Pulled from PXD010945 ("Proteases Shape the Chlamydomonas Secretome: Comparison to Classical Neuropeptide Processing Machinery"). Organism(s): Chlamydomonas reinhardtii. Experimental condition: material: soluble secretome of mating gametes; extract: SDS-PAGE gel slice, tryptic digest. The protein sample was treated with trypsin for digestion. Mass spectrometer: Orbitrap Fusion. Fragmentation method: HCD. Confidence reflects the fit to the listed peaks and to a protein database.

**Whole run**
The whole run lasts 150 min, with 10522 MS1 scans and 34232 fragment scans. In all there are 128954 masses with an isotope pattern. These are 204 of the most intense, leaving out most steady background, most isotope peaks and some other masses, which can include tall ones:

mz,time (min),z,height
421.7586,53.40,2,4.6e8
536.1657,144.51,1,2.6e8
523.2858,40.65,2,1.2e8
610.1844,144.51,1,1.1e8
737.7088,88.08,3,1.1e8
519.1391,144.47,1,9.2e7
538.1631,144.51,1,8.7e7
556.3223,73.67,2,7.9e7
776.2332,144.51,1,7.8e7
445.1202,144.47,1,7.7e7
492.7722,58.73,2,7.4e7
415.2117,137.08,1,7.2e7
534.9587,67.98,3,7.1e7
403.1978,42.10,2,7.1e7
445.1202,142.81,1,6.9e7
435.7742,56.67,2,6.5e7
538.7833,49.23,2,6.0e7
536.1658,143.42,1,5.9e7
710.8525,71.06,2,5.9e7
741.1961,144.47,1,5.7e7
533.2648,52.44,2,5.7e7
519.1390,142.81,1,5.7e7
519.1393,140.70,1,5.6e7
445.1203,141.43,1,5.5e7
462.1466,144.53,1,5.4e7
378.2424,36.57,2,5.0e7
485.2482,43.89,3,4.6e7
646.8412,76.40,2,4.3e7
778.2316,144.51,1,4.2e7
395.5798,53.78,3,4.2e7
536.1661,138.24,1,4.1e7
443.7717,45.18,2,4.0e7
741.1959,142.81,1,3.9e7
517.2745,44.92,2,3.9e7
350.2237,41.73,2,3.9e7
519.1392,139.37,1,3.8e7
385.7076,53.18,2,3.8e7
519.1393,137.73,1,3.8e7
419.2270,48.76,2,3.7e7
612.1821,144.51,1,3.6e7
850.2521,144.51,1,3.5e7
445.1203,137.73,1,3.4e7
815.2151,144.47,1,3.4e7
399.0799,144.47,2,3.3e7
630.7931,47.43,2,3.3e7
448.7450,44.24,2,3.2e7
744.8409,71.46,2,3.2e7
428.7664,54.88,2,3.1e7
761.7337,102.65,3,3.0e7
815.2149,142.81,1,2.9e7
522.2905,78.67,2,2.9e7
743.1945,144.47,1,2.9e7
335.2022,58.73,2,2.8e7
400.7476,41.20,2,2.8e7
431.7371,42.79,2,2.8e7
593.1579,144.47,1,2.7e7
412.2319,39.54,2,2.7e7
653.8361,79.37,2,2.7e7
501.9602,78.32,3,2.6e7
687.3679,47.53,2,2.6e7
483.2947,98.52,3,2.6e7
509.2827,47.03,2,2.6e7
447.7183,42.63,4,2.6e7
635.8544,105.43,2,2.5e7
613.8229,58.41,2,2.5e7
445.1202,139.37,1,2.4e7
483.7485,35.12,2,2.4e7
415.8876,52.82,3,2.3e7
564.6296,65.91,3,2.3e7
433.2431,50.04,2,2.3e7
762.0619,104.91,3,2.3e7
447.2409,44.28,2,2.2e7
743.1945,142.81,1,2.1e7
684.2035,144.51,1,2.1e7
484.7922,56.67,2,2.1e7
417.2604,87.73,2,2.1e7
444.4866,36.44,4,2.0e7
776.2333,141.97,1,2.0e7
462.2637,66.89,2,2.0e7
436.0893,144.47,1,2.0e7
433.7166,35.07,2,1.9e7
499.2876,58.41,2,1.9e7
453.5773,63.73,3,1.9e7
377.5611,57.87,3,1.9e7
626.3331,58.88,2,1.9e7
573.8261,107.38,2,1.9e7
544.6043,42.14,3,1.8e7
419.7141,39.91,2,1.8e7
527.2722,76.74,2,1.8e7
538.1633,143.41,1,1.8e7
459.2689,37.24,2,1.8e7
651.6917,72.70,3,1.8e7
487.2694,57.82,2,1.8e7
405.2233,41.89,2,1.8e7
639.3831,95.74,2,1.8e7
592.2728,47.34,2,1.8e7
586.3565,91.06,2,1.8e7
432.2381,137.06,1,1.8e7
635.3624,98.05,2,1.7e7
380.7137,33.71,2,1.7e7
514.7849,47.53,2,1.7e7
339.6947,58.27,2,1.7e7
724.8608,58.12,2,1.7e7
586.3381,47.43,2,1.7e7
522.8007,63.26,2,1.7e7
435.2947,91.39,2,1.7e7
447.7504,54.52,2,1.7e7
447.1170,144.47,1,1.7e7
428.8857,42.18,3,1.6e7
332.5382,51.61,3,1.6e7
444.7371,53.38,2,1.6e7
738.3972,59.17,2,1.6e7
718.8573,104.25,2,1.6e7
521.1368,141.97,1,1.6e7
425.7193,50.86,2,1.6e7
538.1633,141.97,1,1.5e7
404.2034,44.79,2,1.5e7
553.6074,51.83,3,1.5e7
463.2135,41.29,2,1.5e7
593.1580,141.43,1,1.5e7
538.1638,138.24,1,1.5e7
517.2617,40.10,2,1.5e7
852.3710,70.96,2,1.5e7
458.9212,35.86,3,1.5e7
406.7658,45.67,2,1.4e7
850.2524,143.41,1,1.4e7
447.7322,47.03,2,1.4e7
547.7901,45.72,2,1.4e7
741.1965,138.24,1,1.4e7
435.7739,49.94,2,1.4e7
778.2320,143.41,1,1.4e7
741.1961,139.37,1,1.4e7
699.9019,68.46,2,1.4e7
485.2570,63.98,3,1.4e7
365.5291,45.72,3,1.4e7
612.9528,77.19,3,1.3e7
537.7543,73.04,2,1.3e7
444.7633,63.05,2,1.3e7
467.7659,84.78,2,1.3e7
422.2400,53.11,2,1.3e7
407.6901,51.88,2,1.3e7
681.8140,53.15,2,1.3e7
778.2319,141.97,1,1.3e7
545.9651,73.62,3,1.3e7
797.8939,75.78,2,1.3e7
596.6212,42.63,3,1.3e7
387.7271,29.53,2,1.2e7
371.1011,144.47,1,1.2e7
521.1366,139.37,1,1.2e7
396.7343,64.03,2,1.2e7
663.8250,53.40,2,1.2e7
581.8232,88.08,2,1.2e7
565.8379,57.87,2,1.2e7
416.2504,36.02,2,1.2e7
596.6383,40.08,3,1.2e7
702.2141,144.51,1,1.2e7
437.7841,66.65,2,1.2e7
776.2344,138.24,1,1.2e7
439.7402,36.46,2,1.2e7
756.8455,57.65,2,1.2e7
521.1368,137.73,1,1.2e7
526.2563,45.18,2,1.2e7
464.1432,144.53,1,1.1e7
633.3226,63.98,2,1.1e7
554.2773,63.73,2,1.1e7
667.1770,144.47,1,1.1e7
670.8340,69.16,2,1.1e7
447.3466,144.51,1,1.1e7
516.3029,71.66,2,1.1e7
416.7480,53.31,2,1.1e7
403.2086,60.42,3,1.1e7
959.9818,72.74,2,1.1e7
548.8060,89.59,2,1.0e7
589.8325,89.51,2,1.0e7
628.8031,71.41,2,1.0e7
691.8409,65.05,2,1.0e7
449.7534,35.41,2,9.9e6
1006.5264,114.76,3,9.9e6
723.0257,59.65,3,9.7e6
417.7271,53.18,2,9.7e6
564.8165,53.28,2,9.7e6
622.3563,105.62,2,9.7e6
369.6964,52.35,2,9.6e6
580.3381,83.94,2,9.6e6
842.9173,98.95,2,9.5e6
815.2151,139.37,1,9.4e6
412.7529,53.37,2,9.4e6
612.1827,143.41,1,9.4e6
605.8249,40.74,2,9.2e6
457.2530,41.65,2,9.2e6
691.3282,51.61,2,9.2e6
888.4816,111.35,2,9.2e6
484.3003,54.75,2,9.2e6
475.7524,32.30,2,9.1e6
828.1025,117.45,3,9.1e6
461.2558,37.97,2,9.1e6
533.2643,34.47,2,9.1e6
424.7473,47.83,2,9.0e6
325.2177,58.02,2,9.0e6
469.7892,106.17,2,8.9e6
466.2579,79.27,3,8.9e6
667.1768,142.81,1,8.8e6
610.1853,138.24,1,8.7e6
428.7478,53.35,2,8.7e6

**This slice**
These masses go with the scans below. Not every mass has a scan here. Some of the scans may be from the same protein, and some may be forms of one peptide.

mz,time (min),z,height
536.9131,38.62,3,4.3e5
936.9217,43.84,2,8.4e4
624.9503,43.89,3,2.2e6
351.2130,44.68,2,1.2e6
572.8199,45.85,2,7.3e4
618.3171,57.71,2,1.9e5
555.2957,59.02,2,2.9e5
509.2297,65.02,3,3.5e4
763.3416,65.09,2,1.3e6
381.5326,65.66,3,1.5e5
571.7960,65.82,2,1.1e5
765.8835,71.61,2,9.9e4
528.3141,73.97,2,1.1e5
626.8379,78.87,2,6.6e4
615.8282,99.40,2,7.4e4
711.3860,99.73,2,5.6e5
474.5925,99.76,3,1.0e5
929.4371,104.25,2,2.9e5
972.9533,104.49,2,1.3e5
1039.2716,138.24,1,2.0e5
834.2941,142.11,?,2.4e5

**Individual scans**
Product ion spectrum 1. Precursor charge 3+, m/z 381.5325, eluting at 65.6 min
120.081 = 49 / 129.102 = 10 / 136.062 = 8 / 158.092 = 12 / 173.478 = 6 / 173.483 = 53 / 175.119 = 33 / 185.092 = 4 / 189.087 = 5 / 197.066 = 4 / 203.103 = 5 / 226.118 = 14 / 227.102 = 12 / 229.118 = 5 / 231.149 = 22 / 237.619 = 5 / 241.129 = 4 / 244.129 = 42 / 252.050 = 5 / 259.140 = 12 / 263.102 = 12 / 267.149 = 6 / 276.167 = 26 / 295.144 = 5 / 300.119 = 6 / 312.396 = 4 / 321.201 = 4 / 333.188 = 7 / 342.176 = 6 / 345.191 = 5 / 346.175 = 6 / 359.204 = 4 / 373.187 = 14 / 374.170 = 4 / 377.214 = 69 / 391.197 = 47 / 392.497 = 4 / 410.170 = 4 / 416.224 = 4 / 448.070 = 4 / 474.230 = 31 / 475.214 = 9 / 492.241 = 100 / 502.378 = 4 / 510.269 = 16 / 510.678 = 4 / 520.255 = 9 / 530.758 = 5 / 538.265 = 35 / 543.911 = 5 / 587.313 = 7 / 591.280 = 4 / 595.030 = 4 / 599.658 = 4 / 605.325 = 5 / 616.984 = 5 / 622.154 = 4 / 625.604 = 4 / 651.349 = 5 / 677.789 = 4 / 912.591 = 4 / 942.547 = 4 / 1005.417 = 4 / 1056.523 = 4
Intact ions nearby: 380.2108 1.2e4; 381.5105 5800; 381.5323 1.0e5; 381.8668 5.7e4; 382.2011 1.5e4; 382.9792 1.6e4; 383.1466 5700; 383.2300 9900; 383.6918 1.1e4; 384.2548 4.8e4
Suggested sequence: KDFFLDTTR
Match probability: 0.99
From: Uncharacterized protein (CHLRE_02g142206v5, A0A2K3E4D4)
Labelled peaks: [(492.241, "y4"), (377.214, "y3"), (120.081, "immonium F"), (391.197, "b3"), (244.129, "b2"), (538.265, "b4"), (175.119, "y1"), (474.230, "y4-H2O"), (276.167, "y2"), (510.269, "a4"), (226.118, "b2-H2O"), (373.187, "b3-H2O"), (263.102, "int DF"), (227.102, "b2-NH3"), (158.092, "y1-NH3"), (259.140, "y2-NH3"), (475.214, "y4-NH3"), (520.255, "b4-H2O"), (587.313, "y5-H2O"), (267.149, "int FF-CO"), (229.118, "int LD"), (237.619, "y4-H2O++"), (295.144, "int FF"), (651.349, "b5"), (203.103, "int TT"), (605.325, "y5"), (410.170, "int DFF"), (185.092, "int TT-H2O"), (374.170, "b3-NH3"), (359.204, "y3-H2O")]

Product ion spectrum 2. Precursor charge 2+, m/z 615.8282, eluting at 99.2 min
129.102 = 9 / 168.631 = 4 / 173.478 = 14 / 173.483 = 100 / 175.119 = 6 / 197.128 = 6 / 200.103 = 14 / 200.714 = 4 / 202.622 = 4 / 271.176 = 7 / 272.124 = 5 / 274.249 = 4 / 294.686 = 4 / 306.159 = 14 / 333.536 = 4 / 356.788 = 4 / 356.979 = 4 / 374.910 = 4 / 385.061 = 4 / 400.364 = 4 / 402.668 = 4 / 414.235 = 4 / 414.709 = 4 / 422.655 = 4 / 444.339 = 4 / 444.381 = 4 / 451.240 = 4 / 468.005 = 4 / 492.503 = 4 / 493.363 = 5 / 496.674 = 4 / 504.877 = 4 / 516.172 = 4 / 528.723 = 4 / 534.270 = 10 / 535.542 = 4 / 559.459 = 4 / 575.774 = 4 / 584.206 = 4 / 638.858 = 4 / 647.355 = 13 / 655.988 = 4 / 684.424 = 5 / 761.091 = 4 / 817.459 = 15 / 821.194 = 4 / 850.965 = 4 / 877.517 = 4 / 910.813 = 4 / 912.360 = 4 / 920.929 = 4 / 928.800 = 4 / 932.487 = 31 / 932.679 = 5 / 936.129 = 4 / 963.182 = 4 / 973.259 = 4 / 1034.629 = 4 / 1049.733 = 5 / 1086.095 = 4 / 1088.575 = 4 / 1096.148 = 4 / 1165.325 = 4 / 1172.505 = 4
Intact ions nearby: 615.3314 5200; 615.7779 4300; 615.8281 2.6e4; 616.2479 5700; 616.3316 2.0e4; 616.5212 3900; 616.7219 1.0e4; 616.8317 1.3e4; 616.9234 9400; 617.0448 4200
Suggested sequence: AAGVDGLILDMR
Match probability: 0.99
From: C-terminal processing peptidase (CHLRE_10g420550v5, A0A2K3D954)
Labelled peaks: [(932.487, "y8"), (817.459, "y7"), (306.159, "y2"), (200.103, "b3"), (647.355, "y5"), (534.270, "y4"), (175.119, "y1"), (272.124, "int GVD"), (1088.575, "y10")]

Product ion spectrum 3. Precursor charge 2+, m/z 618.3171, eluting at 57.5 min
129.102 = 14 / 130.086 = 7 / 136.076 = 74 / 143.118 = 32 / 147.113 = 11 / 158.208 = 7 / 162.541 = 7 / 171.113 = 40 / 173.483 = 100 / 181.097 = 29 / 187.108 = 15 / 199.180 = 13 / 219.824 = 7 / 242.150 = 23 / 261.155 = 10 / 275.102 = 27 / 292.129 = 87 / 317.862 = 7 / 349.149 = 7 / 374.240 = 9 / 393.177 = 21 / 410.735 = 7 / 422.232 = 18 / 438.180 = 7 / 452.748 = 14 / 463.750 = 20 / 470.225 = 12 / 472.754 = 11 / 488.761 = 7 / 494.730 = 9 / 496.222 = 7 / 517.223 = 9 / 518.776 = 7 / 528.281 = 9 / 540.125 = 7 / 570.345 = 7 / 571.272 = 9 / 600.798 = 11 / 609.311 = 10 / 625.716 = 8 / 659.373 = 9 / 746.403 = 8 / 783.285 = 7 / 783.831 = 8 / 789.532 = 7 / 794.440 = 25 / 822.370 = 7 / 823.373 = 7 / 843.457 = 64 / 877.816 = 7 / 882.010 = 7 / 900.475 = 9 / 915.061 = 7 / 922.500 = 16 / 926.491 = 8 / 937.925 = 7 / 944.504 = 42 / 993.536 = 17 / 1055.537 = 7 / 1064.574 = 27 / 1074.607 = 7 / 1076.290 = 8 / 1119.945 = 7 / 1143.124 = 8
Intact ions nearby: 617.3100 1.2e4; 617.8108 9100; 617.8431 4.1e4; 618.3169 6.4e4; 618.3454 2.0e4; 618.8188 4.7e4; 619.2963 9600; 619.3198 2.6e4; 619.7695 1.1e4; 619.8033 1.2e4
Suggested sequence: YQTPSGLDINK
Match probability: 0.99
From: C-terminal processing peptidase (CHLRE_10g420550v5, A0A2K3D954)
Labelled peaks: [(292.129, "b2"), (136.076, "immonium Y"), (843.457, "y8"), (944.504, "y9"), (171.113, "int GL"), (143.118, "int GL-CO"), (275.102, "b2-NH3"), (393.177, "b3"), (463.750, "y9-H2O++"), (422.232, "y8++"), (129.102, "y1-H2O"), (470.225, "int PSGLD"), (147.113, "y1"), (472.754, "y9++"), (261.155, "y2"), (609.311, "precursor-H2O++"), (659.373, "y6"), (374.240, "y3"), (746.403, "y7"), (926.491, "y9-H2O"), (130.086, "y1-NH3"), (1055.537, "y10-NH3")]

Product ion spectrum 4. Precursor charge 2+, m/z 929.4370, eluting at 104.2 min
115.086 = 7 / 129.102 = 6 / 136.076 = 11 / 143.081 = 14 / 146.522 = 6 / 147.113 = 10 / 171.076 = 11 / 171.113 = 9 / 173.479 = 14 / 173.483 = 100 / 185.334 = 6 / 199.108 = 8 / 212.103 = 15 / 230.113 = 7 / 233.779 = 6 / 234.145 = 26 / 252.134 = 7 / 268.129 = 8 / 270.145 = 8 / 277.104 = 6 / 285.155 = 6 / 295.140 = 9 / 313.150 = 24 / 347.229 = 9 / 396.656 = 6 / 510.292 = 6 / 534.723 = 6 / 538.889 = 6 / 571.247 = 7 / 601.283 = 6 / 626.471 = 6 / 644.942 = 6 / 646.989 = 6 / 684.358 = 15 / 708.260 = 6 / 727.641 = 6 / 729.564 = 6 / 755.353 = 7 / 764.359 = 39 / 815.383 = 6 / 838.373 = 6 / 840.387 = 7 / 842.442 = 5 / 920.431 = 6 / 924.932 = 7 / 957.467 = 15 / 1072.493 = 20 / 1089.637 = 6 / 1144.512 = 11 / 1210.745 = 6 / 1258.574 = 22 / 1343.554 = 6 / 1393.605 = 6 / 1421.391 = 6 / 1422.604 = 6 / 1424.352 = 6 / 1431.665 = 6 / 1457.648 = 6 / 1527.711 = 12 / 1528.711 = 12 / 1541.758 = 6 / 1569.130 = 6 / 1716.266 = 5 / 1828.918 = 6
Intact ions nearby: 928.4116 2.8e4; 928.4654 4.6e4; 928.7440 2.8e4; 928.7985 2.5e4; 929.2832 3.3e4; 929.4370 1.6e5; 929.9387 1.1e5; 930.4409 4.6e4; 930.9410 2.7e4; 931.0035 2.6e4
Suggested sequence: AASTPTAWDSWSSYISK
Match probability: 0.99
From: Uncharacterized protein (CHLRE_02g142206v5, A0A2K3E4D4)
Labelled peaks: [(764.359, "y13++"), (234.145, "y2"), (313.150, "b4-H2O"), (1258.574, "y10"), (1072.493, "y9"), (684.358, "y6"), (212.103, "b3-H2O"), (957.467, "y8"), (143.081, "b2"), (1528.711, "y13 13C"), (1527.711, "y13"), (136.076, "immonium Y"), (147.113, "y1"), (347.229, "y3"), (270.145, "int PTA"), (115.086, "a2"), (252.134, "int PTA-H2O"), (755.353, "y13-H2O++"), (571.247, "int PTAWD"), (230.113, "b3"), (510.292, "y4"), (129.102, "y1-H2O"), (920.431, "precursor-H2O++")]

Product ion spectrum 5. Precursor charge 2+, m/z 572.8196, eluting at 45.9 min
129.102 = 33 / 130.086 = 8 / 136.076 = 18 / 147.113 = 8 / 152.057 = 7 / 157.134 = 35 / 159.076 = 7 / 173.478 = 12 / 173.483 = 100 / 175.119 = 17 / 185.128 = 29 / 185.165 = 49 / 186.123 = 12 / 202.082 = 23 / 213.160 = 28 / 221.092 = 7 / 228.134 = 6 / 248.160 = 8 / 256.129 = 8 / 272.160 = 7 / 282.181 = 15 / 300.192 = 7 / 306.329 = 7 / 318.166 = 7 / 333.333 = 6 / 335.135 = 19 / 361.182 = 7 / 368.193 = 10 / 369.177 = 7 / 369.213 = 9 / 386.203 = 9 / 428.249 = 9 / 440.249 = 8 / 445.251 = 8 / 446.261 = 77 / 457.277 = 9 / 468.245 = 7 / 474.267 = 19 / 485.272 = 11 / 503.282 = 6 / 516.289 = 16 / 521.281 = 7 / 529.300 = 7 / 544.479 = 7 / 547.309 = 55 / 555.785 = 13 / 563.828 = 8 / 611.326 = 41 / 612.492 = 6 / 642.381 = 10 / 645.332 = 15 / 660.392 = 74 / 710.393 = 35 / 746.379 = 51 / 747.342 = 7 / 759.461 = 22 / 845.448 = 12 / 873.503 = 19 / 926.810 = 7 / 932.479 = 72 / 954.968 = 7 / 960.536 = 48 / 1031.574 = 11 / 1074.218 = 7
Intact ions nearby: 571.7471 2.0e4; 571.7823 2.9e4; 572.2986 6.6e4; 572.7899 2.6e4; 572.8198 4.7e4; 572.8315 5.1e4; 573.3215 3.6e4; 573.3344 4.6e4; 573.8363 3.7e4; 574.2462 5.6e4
Suggested sequence: VLSVTEAQAAR
Match probability: 0.99
From: Uncharacterized protein (CHLRE_16g677900v5, A0A2K3CVA7)
Labelled peaks: [(932.479, "y9"), (746.379, "y7"), (185.165, "a2"), (213.160, "b2"), (175.119, "y1"), (516.289, "y5"), (282.181, "b3-H2O"), (645.332, "y6"), (845.448, "y8"), (445.251, "y4"), (300.192, "b3")]
Likely co-fragmented peptide: LASNVITPTTK [z=2] - y1 147.113, b2 185.128, y2 248.160, b3 272.160, b4 386.203, y4 446.261, b5 485.272, y5 547.309, y6 660.392, y7 759.461, y8 873.503, y9 960.536, y10 1031.574

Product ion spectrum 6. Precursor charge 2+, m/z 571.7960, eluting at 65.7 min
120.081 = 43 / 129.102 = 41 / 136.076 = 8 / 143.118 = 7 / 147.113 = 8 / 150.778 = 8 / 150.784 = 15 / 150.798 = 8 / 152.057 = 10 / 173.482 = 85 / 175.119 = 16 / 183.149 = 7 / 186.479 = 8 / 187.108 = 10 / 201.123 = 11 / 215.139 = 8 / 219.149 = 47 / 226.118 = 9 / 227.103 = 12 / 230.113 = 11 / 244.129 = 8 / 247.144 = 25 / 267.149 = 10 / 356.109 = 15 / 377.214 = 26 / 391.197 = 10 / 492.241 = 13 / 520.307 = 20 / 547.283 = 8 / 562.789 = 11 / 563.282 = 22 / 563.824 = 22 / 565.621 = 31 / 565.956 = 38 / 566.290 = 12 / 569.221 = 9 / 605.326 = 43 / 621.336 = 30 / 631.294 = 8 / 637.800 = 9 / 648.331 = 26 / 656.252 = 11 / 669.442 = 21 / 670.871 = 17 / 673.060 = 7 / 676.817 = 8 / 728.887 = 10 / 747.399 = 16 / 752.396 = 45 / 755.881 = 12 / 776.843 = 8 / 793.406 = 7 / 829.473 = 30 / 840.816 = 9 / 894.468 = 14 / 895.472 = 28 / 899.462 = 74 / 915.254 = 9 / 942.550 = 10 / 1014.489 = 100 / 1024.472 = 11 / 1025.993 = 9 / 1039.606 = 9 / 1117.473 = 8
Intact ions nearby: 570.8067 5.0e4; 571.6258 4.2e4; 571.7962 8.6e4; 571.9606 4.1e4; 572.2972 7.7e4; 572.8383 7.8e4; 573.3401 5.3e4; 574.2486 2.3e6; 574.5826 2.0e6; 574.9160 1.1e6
Same neutral mass as scan 1, in a different charge state and at about the same time. Shared peaks include that scan's b2, b3, y1, y3, y4 and y5.
Suggested sequence: KDFFLDTTR
Match probability: 0.99
From: Uncharacterized protein (CHLRE_02g142206v5, A0A2K3E4D4)
Labelled peaks: [(1014.489, "y8"), (899.462, "y7"), (752.396, "y6"), (120.081, "immonium F"), (605.326, "y5"), (377.214, "y3"), (563.282, "precursor-NH3++"), (175.119, "y1"), (492.241, "y4"), (227.103, "b2-NH3"), (562.789, "precursor-H2O++"), (391.197, "b3"), (226.118, "b2-H2O"), (244.129, "b2")]
Likely co-fragmented peptide: VFFVTNNATK [z=2] - y1 147.113, b2 247.144, y5 547.283, y6 648.331, y7 747.399, y8 894.468

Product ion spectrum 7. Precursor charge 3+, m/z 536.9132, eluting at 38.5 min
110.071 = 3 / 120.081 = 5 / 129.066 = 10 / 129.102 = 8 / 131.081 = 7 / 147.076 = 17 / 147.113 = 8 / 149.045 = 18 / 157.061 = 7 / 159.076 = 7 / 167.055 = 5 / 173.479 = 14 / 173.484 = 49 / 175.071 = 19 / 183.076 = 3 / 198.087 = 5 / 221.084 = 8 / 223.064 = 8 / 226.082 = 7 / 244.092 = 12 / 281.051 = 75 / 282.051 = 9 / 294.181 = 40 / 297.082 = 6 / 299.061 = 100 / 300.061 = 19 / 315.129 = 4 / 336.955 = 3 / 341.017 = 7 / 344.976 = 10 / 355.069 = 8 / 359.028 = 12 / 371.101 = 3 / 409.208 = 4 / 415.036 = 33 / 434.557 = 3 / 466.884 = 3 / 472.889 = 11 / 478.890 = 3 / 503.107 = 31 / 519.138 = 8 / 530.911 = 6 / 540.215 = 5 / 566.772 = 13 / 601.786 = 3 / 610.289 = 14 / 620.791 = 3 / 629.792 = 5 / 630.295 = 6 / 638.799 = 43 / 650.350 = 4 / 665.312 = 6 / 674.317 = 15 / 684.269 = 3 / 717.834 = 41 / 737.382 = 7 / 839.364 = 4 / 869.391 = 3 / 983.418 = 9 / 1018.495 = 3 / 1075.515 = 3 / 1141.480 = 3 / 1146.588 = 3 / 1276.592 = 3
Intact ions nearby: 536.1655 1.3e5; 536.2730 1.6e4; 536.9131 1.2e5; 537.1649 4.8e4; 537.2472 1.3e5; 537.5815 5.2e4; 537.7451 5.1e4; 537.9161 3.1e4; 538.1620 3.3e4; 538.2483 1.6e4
Suggested sequence: SSSAGSGGSGHSGIADFK
Match probability: 0.99
From: Uncharacterized protein (CHLRE_02g142206v5, A0A2K3E4D4)
Labelled peaks: [(638.799, "y14++"), (717.834, "y16++"), (294.181, "y2"), (175.071, "b2"), (147.076, "a2"), (674.317, "y15++"), (610.289, "y13++"), (566.772, "y12++"), (244.092, "b3-H2O"), (129.102, "y1-H2O"), (147.113, "y1"), (157.061, "b2-H2O"), (737.382, "y7"), (630.295, "y14-H2O++ 13C"), (530.911, "precursor-H2O+++"), (665.312, "y15-H2O++"), (629.792, "y14-H2O++"), (120.081, "immonium F"), (650.350, "y6"), (409.208, "y3"), (315.129, "b4-H2O"), (478.890, "y16+++"), (1018.495, "y10"), (110.071, "immonium H"), (1075.515, "y11"), (1276.592, "y14")]

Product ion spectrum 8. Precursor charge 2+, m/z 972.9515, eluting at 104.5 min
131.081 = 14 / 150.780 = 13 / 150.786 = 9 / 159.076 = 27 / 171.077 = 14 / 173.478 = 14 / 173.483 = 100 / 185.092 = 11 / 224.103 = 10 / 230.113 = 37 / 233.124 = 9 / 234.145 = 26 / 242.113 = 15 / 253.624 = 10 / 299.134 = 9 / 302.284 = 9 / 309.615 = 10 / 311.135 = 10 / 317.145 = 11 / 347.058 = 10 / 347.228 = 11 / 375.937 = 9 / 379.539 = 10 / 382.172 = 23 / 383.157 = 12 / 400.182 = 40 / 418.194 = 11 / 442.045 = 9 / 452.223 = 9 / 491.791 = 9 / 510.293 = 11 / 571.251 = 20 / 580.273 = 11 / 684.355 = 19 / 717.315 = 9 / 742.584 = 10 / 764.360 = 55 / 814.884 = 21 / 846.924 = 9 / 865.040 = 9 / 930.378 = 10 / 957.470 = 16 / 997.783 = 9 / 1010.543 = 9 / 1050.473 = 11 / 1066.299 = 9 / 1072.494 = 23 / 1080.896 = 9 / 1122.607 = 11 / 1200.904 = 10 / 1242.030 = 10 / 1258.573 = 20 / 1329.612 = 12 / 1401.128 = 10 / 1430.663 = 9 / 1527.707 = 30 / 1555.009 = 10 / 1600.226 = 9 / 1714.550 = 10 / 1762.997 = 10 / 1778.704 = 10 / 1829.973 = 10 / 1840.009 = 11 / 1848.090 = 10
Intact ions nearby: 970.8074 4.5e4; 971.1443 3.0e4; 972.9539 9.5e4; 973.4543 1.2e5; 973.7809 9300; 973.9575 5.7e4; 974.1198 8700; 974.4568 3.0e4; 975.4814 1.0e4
Against scan 4, the neutral mass is about 87.03 Da heavier. The peaks in common include scan 4's y3, y4, y6, y8, y9, y10, y13 and y13++. Shifted by that mass: scan 4's b2 to 230.113 (b3 here), b3 to 317.145 (b4 here).
Suggested sequence: SAASTPTAWDSWSSYISK
Match probability: 0.99
From: Uncharacterized protein (CHLRE_02g142206v5, A0A2K3E4D4)
Labelled peaks: [(764.360, "y13++"), (400.182, "b5-H2O"), (230.113, "b3"), (1527.707, "y13"), (159.076, "b2"), (234.145, "y2"), (1072.494, "y9"), (814.884, "y14++"), (1258.573, "y10"), (571.251, "int PTAWD"), (684.355, "y6"), (957.470, "y8"), (131.081, "a2"), (1329.612, "y11"), (317.145, "b4"), (347.228, "y3"), (418.194, "b5"), (510.293, "y4"), (1430.663, "y12"), (299.134, "b4-H2O")]

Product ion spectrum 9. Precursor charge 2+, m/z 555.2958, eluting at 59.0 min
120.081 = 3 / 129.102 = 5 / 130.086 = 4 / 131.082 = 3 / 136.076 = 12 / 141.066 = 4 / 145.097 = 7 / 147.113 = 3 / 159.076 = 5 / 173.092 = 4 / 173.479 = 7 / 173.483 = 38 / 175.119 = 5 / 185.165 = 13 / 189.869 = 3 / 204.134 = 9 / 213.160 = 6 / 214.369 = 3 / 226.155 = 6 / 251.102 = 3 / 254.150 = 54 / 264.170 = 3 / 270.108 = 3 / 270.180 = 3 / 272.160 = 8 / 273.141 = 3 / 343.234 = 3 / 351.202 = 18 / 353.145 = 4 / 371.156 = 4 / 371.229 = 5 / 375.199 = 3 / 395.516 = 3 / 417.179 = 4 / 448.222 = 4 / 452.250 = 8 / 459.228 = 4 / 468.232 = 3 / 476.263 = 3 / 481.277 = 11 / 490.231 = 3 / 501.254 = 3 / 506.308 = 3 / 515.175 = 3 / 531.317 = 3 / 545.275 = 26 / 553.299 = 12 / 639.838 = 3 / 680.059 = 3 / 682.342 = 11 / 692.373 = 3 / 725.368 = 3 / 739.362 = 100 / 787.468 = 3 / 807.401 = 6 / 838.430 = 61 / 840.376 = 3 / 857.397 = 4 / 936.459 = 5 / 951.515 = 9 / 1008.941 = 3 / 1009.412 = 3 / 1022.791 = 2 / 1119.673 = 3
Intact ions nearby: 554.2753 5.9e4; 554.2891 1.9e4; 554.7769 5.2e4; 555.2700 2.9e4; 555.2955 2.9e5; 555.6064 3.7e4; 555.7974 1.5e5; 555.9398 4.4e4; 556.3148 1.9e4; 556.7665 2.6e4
Suggested sequence: GTIVGETTFGK
Match probability: 0.99
From: C-terminal processing peptidase (CHLRE_10g420550v5, A0A2K3D954)
Labelled peaks: [(739.362, "y7"), (838.430, "y8"), (254.150, "b3-H2O"), (351.202, "y3"), (185.165, "int IV-CO"), (553.299, "y5"), (682.342, "y6"), (204.134, "y2"), (951.515, "y9"), (452.250, "y4"), (272.160, "b3"), (213.160, "int IV"), (371.229, "b4"), (129.102, "y1-H2O"), (159.076, "b2"), (130.086, "y1-NH3"), (141.066, "b2-H2O"), (120.081, "immonium F"), (343.234, "a4"), (147.113, "y1"), (131.082, "a2"), (270.180, "int IVG"), (476.263, "y9++")]

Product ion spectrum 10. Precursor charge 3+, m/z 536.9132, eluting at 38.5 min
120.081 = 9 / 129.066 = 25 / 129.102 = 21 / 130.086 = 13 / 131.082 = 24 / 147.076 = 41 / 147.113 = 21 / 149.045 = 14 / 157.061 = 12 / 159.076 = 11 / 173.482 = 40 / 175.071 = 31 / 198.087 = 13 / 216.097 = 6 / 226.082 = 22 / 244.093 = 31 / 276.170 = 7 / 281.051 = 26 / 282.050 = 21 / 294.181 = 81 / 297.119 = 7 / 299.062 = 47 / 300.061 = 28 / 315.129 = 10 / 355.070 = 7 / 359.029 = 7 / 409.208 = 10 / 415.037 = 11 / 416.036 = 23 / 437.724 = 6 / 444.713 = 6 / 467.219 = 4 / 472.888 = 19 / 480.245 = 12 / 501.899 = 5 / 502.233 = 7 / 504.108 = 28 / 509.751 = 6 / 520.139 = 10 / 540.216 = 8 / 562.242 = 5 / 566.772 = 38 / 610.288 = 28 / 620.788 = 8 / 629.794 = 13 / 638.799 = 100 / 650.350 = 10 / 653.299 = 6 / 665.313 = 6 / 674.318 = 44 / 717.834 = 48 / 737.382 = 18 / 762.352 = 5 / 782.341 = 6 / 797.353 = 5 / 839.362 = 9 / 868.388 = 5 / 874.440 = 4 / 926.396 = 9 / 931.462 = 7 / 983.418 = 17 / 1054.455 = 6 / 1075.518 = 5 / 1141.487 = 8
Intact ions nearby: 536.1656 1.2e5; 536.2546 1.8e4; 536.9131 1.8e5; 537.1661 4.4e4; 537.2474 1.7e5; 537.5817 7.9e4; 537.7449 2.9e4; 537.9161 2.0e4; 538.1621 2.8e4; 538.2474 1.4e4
Same precursor as scan 7 and at about the same time. Shared peaks include scan 7's y6, y7, y11, y12++, y13++, y14++, y15++ and y16++.
Suggested sequence: SSSAGSGGSGHSGIADFK
Match probability: 0.99
From: Uncharacterized protein (CHLRE_02g142206v5, A0A2K3E4D4)
Labelled peaks: [(638.799, "y14++"), (294.181, "y2"), (717.834, "y16++"), (674.318, "y15++"), (147.076, "a2"), (566.772, "y12++"), (175.071, "b2"), (244.093, "b3-H2O"), (610.288, "y13++"), (129.066, "int AG"), (131.082, "int SA-CO"), (129.102, "y1-H2O"), (147.113, "y1"), (737.382, "y7"), (130.086, "y1-NH3"), (629.794, "y14-H2O++"), (198.087, "int SAG-H2O"), (157.061, "b2-H2O"), (480.245, "y4"), (159.076, "int SA"), (315.129, "b4-H2O"), (650.350, "y6"), (409.208, "y3"), (120.081, "immonium F"), (276.170, "y2-H2O"), (931.462, "y9"), (509.751, "y10++"), (216.097, "int SAG"), (437.724, "y8++"), (665.313, "y15-H2O++"), (1075.518, "y11"), (874.440, "y8")]

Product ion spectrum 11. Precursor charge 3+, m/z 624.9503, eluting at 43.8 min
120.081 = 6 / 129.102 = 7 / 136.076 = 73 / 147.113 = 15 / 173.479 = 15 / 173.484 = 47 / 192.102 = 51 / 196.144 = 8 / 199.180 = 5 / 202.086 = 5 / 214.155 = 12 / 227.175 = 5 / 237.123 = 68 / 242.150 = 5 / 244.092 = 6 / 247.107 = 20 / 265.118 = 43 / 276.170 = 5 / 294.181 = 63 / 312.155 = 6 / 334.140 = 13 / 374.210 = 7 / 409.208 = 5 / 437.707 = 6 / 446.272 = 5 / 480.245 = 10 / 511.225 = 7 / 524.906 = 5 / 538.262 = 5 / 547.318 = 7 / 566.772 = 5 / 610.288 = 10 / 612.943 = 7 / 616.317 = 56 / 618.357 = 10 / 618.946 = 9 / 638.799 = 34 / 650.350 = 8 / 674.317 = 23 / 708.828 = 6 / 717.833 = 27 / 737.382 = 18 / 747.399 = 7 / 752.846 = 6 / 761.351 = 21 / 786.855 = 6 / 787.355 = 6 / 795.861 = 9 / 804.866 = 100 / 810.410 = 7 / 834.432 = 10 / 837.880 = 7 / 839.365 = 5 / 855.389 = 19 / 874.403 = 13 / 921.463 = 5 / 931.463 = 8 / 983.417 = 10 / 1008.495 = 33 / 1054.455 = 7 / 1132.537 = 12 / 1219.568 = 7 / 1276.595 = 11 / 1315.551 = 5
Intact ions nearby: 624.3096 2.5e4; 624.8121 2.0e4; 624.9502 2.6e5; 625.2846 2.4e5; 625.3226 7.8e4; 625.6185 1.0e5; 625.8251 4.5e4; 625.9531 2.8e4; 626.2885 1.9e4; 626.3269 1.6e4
Relative to scan 7, this peptide measures about 264.11 Da heavier. Shared peaks include scan 7's y6, y7, y12++, y13++, y14, y14++, y15++ and y16++.
Suggested sequence: YTSSSAGSGGSGHSGIADFK
Match probability: 0.99
From: Uncharacterized protein (CHLRE_02g142206v5, A0A2K3E4D4)
Labelled peaks: [(804.866, "y18++"), (136.076, "immonium Y"), (237.123, "a2"), (294.181, "y2"), (265.118, "b2"), (638.799, "y14++"), (717.833, "y16++"), (674.317, "y15++"), (761.351, "y17++"), (247.107, "b2-H2O"), (855.389, "y19++"), (737.382, "y7"), (147.113, "y1"), (334.140, "b3-H2O"), (1132.537, "y12"), (1276.595, "y14"), (610.288, "y13++"), (480.245, "y4"), (618.946, "precursor-H2O+++"), (795.861, "y18-H2O++"), (650.350, "y6"), (931.463, "y9"), (129.102, "y1-H2O"), (1219.568, "y13"), (708.828, "y16-H2O++"), (120.081, "immonium F"), (242.150, "int GIA"), (566.772, "y12++"), (538.262, "y11++"), (409.208, "y3"), (276.170, "y2-H2O")]

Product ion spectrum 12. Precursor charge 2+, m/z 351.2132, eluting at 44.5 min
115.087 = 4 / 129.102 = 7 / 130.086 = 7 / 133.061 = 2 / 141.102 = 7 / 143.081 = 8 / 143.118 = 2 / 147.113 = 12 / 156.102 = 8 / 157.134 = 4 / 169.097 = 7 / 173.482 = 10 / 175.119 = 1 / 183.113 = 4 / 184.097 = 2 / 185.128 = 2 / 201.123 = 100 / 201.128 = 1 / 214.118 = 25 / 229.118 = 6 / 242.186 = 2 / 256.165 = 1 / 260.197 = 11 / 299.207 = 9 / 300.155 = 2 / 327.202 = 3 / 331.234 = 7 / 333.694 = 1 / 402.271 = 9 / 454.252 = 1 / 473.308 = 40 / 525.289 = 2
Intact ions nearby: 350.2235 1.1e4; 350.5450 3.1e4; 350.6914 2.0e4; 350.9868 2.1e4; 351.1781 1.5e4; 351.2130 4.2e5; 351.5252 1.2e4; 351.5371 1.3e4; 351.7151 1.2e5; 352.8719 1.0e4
Suggested sequence: DIAAAIK
Match probability: 0.40
Competing matches: DLAAAIK, 0.40; DLAAALK, 0.20
I/L variants: identical fragment masses.
From: Uncharacterized protein (CHLRE_02g142206v5, A0A2K3E4D4)
Labelled peaks, assuming the first: [(201.123, "a2"), (473.308, "y5"), (214.118, "int AAA"), (147.113, "y1"), (260.197, "y2"), (402.271, "y4"), (143.081, "int AA"), (331.234, "y3"), (129.102, "y1-H2O"), (130.086, "y1-NH3"), (229.118, "b2"), (157.134, "int IA-CO"), (115.087, "int AA-CO"), (327.202, "int IAAA"), (300.155, "b3"), (242.186, "y2-H2O"), (185.128, "int IA"), (256.165, "int IAA")]

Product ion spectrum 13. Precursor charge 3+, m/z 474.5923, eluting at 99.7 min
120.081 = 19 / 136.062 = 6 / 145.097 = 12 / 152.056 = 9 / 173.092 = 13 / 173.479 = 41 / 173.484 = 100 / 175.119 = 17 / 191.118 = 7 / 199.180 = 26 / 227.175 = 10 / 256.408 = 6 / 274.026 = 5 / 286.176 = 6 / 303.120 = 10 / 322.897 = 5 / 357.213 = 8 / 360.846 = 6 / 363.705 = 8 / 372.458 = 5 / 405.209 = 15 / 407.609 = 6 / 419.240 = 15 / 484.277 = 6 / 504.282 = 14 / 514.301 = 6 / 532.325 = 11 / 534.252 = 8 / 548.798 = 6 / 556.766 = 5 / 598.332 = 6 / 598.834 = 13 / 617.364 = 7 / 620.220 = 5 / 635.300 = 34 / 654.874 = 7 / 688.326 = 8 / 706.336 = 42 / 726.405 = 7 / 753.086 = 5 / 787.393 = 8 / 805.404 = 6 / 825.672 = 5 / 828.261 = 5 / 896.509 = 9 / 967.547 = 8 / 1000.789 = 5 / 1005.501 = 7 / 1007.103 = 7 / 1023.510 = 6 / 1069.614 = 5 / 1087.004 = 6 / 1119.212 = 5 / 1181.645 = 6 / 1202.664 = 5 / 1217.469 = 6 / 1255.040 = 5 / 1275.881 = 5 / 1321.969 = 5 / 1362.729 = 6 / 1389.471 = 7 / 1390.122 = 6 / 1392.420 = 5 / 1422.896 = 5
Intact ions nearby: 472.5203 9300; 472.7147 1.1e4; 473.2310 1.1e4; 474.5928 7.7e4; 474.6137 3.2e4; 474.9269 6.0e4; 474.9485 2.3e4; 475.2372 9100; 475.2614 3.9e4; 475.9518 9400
Suggested sequence: TALIAFVATETER
Match probability: 0.99
From: Uncharacterized protein (CHLRE_02g142206v5, A0A2K3E4D4)
Labelled peaks: [(706.336, "y6"), (635.300, "y5"), (120.081, "immonium F"), (175.119, "y1"), (405.209, "y3"), (173.092, "b2"), (145.097, "a2"), (688.326, "y6-H2O"), (787.393, "y7-H2O"), (534.252, "y4"), (617.364, "b6"), (1005.501, "y9-H2O"), (805.404, "y7"), (1023.510, "y9"), (286.176, "b3")]
Likely co-fragmented peptide: LLVEAGLGHLPFR [z=3] - b2 227.175, y3 419.240, y4 532.325, y6 726.405, y8 896.509, y9 967.547

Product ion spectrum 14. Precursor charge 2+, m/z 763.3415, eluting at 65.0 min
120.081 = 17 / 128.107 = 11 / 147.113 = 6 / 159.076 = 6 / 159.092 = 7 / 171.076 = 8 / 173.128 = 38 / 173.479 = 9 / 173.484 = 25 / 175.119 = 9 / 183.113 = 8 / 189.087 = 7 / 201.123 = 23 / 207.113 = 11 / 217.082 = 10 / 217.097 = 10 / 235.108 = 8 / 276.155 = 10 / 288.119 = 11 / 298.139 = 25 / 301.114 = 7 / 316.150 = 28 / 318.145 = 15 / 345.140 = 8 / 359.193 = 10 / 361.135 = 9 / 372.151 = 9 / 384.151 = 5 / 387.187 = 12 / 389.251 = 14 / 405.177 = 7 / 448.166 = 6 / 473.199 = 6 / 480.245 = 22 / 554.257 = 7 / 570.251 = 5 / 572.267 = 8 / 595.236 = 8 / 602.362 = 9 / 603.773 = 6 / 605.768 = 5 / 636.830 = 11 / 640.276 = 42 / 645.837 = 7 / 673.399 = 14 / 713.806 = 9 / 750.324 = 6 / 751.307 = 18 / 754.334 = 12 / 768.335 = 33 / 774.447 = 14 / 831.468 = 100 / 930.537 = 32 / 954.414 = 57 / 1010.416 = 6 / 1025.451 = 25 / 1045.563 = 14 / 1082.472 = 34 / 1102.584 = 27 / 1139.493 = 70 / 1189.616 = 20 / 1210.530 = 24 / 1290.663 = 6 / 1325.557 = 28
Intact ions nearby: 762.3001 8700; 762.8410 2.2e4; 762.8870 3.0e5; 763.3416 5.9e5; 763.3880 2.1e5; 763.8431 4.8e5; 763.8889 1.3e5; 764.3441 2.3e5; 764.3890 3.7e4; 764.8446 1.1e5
Suggested sequence: VTDAGGAWQC[Carbamidomethyl]GFEK
Match probability: 0.99
From: Uncharacterized protein (CHLRE_02g142206v5, A0A2K3E4D4)
Labelled peaks: [(1139.493, "y10"), (954.414, "y7"), (640.276, "y5"), (173.128, "a2"), (1082.472, "y9"), (768.335, "y6"), (1325.557, "y12"), (316.150, "b3"), (1025.451, "y8"), (298.139, "b3-H2O"), (1210.530, "y11"), (201.123, "b2"), (480.245, "y4"), (751.307, "y6-NH3"), (120.081, "immonium F"), (387.187, "b4"), (754.334, "precursor-H2O++"), (288.119, "int TDA"), (276.155, "y2"), (359.193, "a4"), (217.082, "int TD"), (713.806, "y13++"), (572.267, "b7"), (183.113, "b2-H2O"), (345.140, "int TDAG"), (554.257, "b7-H2O"), (189.087, "int TD-CO"), (301.114, "int DAGG"), (159.092, "immonium W"), (147.113, "y1"), (750.324, "y6-H2O"), (570.251, "y10++"), (605.768, "y11++")]
Likely co-fragmented peptide: FSTSGDVGTANVTLR [z=2] - y1 175.119, b2 235.108, y3 389.251, b6 595.236, y5 602.362, y6 673.399, y7 774.447, y8 831.468, y9 930.537, y10 1045.563, y11 1102.584, y12 1189.616, y13 1290.663

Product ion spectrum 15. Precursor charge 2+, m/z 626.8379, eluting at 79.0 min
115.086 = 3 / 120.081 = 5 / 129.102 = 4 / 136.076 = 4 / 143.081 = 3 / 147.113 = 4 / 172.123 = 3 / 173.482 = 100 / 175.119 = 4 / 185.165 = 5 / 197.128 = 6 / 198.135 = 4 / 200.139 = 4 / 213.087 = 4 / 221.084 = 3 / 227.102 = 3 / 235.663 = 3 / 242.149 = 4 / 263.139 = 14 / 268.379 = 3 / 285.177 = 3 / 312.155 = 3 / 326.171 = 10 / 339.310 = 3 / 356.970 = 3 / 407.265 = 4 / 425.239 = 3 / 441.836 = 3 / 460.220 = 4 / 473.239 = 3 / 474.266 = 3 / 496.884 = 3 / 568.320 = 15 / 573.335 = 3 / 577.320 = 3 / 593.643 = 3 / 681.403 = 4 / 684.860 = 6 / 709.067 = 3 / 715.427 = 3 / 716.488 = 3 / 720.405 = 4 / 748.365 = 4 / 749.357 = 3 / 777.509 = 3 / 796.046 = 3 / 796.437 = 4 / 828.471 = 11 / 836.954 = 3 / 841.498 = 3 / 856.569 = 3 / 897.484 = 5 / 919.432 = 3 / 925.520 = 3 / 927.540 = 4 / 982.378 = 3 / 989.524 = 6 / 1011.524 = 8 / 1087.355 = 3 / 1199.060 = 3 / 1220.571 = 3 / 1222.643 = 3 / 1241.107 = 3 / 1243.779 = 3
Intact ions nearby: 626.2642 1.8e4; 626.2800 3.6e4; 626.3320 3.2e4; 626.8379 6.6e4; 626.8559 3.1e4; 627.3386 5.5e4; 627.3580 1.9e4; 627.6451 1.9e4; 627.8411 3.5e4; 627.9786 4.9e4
Suggested sequence: AAVNTNQFFIK
Match probability: 0.90
From: carnosine N-methyltransferase (CHLRE_03g188950v5, A0A2K3DY76)
Labelled peaks: [(1011.524, "y8"), (897.484, "y7"), (120.081, "immonium F"), (147.113, "y1"), (242.149, "b3"), (796.437, "y6"), (407.265, "y3"), (129.102, "y1-H2O"), (115.086, "a2"), (143.081, "b2")]
Likely co-fragmented peptide: VPEVFIPPAGAR [z=2] - y1 175.119, b2 197.128, b3 326.171, b4 425.239, y6 568.320, y7 681.403, y8 828.471, y9 927.540

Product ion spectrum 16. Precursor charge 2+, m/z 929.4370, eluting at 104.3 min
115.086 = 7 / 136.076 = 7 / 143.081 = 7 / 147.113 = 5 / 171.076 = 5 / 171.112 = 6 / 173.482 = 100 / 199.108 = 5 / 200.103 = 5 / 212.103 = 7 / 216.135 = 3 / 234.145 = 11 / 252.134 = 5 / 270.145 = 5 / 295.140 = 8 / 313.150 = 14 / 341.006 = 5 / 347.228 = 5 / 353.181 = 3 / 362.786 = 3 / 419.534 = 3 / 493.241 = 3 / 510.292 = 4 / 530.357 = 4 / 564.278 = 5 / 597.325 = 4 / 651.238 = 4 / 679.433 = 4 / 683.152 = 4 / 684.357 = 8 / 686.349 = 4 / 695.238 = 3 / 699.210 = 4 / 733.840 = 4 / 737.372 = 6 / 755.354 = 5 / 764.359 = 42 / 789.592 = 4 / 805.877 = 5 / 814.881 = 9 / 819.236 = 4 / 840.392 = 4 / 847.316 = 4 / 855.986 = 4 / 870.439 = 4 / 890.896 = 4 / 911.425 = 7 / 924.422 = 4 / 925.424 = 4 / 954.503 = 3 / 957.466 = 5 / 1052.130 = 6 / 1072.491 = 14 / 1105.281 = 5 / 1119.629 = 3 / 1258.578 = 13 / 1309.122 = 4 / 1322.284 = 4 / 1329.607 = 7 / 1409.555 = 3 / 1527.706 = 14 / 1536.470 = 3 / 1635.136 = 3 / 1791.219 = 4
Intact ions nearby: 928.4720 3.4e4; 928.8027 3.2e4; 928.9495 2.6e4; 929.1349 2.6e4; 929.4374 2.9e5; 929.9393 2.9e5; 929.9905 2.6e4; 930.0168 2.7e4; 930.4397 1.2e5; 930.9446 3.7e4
The same precursor as scan 4 and at about the same time. Recurring here: that scan's y3, y4, y6, y8, y9, y10, y13 and y13++.
Suggested sequence: AASTPTAWDSWSSYISK
Match probability: 0.99
From: Uncharacterized protein (CHLRE_02g142206v5, A0A2K3E4D4)
Labelled peaks: [(764.359, "y13++"), (1527.706, "y13"), (313.150, "b4-H2O"), (1072.491, "y9"), (1258.578, "y10"), (234.145, "y2"), (814.881, "y14++"), (684.357, "y6"), (1329.607, "y11"), (143.081, "b2"), (212.103, "b3-H2O"), (115.086, "a2"), (136.076, "immonium Y"), (171.112, "int TP-CO"), (347.228, "y3"), (957.466, "y8"), (252.134, "int PTA-H2O"), (755.354, "y13-H2O++"), (805.877, "y14-H2O++"), (147.113, "y1"), (270.145, "int PTA"), (199.108, "int TP"), (510.292, "y4"), (870.439, "y7"), (597.325, "y5"), (216.135, "y2-H2O")]

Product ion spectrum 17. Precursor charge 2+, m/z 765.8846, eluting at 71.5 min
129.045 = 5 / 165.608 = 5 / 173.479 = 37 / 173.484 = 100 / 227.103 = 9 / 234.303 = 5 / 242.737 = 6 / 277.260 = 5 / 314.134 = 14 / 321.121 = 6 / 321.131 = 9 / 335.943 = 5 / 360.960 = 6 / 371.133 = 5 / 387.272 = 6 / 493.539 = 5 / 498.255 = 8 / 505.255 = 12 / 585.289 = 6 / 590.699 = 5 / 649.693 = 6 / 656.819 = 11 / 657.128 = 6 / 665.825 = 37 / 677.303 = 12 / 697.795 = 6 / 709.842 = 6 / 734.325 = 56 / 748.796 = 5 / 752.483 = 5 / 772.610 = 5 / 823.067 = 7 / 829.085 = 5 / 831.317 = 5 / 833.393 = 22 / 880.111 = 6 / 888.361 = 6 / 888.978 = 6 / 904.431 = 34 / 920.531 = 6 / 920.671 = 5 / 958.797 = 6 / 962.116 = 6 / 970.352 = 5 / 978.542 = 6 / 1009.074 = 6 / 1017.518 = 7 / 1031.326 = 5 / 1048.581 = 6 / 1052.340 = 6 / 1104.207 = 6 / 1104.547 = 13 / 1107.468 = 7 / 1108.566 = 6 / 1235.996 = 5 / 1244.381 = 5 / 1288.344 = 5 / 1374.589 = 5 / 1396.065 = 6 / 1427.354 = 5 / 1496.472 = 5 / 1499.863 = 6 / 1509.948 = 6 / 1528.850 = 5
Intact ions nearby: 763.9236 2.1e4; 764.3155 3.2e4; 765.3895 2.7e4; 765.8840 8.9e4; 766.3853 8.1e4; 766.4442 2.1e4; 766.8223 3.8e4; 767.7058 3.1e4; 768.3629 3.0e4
Suggested sequence: ISPESLAVGGDAVC[Carbamidomethyl]R
Match probability: 0.99
From: C-terminal processing peptidase (CHLRE_10g420550v5, A0A2K3D954)
Labelled peaks: [(734.325, "y7"), (665.825, "y13++"), (904.431, "y9"), (833.393, "y8"), (314.134, "int SPE"), (1104.547, "y11"), (505.255, "y4"), (677.303, "y6"), (656.819, "y13-H2O++"), (498.255, "int PESLA"), (1017.518, "y10")]

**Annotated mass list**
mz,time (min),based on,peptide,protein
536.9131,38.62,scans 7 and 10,SSSAGSGGSGHSGIADFK,Uncharacterized protein (A0A2K3E4D4)
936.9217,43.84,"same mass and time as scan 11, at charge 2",YTSSSAGSGGSGHSGIADFK,Uncharacterized protein (A0A2K3E4D4)
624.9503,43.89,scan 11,YTSSSAGSGGSGHSGIADFK,Uncharacterized protein (A0A2K3E4D4)
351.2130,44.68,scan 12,DIAAAIK (I or L uncertain),Uncharacterized protein (A0A2K3E4D4)
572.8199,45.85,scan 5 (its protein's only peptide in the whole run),VLSVTEAQAAR,Uncharacterized protein (A0A2K3CVA7) (rests on one peptide)
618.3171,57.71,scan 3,YQTPSGLDINK,C-terminal processing peptidase (A0A2K3D954)
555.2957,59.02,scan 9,GTIVGETTFGK,C-terminal processing peptidase (A0A2K3D954)
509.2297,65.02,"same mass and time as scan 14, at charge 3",VTDAGGAWQC[Carbamidomethyl]GFEK,Uncharacterized protein (A0A2K3E4D4)
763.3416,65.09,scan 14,VTDAGGAWQC[Carbamidomethyl]GFEK,Uncharacterized protein (A0A2K3E4D4)
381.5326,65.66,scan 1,KDFFLDTTR,Uncharacterized protein (A0A2K3E4D4)
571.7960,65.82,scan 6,KDFFLDTTR,Uncharacterized protein (A0A2K3E4D4)
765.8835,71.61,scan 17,ISPESLAVGGDAVC[Carbamidomethyl]R,C-terminal processing peptidase (A0A2K3D954)
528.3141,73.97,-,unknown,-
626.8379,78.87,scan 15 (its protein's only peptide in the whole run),AAVNTNQFFIK,carnosine N-methyltransferase (A0A2K3DY76) (rests on one peptide)
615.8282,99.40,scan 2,AAGVDGLILDMR,C-terminal processing peptidase (A0A2K3D954)
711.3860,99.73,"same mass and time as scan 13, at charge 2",TALIAFVATETER,Uncharacterized protein (A0A2K3E4D4)
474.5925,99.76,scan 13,TALIAFVATETER,Uncharacterized protein (A0A2K3E4D4)
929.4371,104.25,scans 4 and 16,AASTPTAWDSWSSYISK,Uncharacterized protein (A0A2K3E4D4)
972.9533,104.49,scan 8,SAASTPTAWDSWSSYISK,Uncharacterized protein (A0A2K3E4D4)
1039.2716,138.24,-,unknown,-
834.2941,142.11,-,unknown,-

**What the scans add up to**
- Scans 1, 4, 6, 7, 8, 10, 11, 12, 13, 14 and 16: 8 peptides of Uncharacterized protein (CHLRE_02g142206v5, A0A2K3E4D4). These scans cover residues 32-49, 69-75, 85-104, 173-185, 223-236 and 288-296 of its 302 residues.
- Scans 2, 3, 9 and 17: 4 peptides of C-terminal processing peptidase (CHLRE_10g420550v5, A0A2K3D954). These scans cover residues 340-351, 426-436, 458-468 and 477-491 of its 503 residues.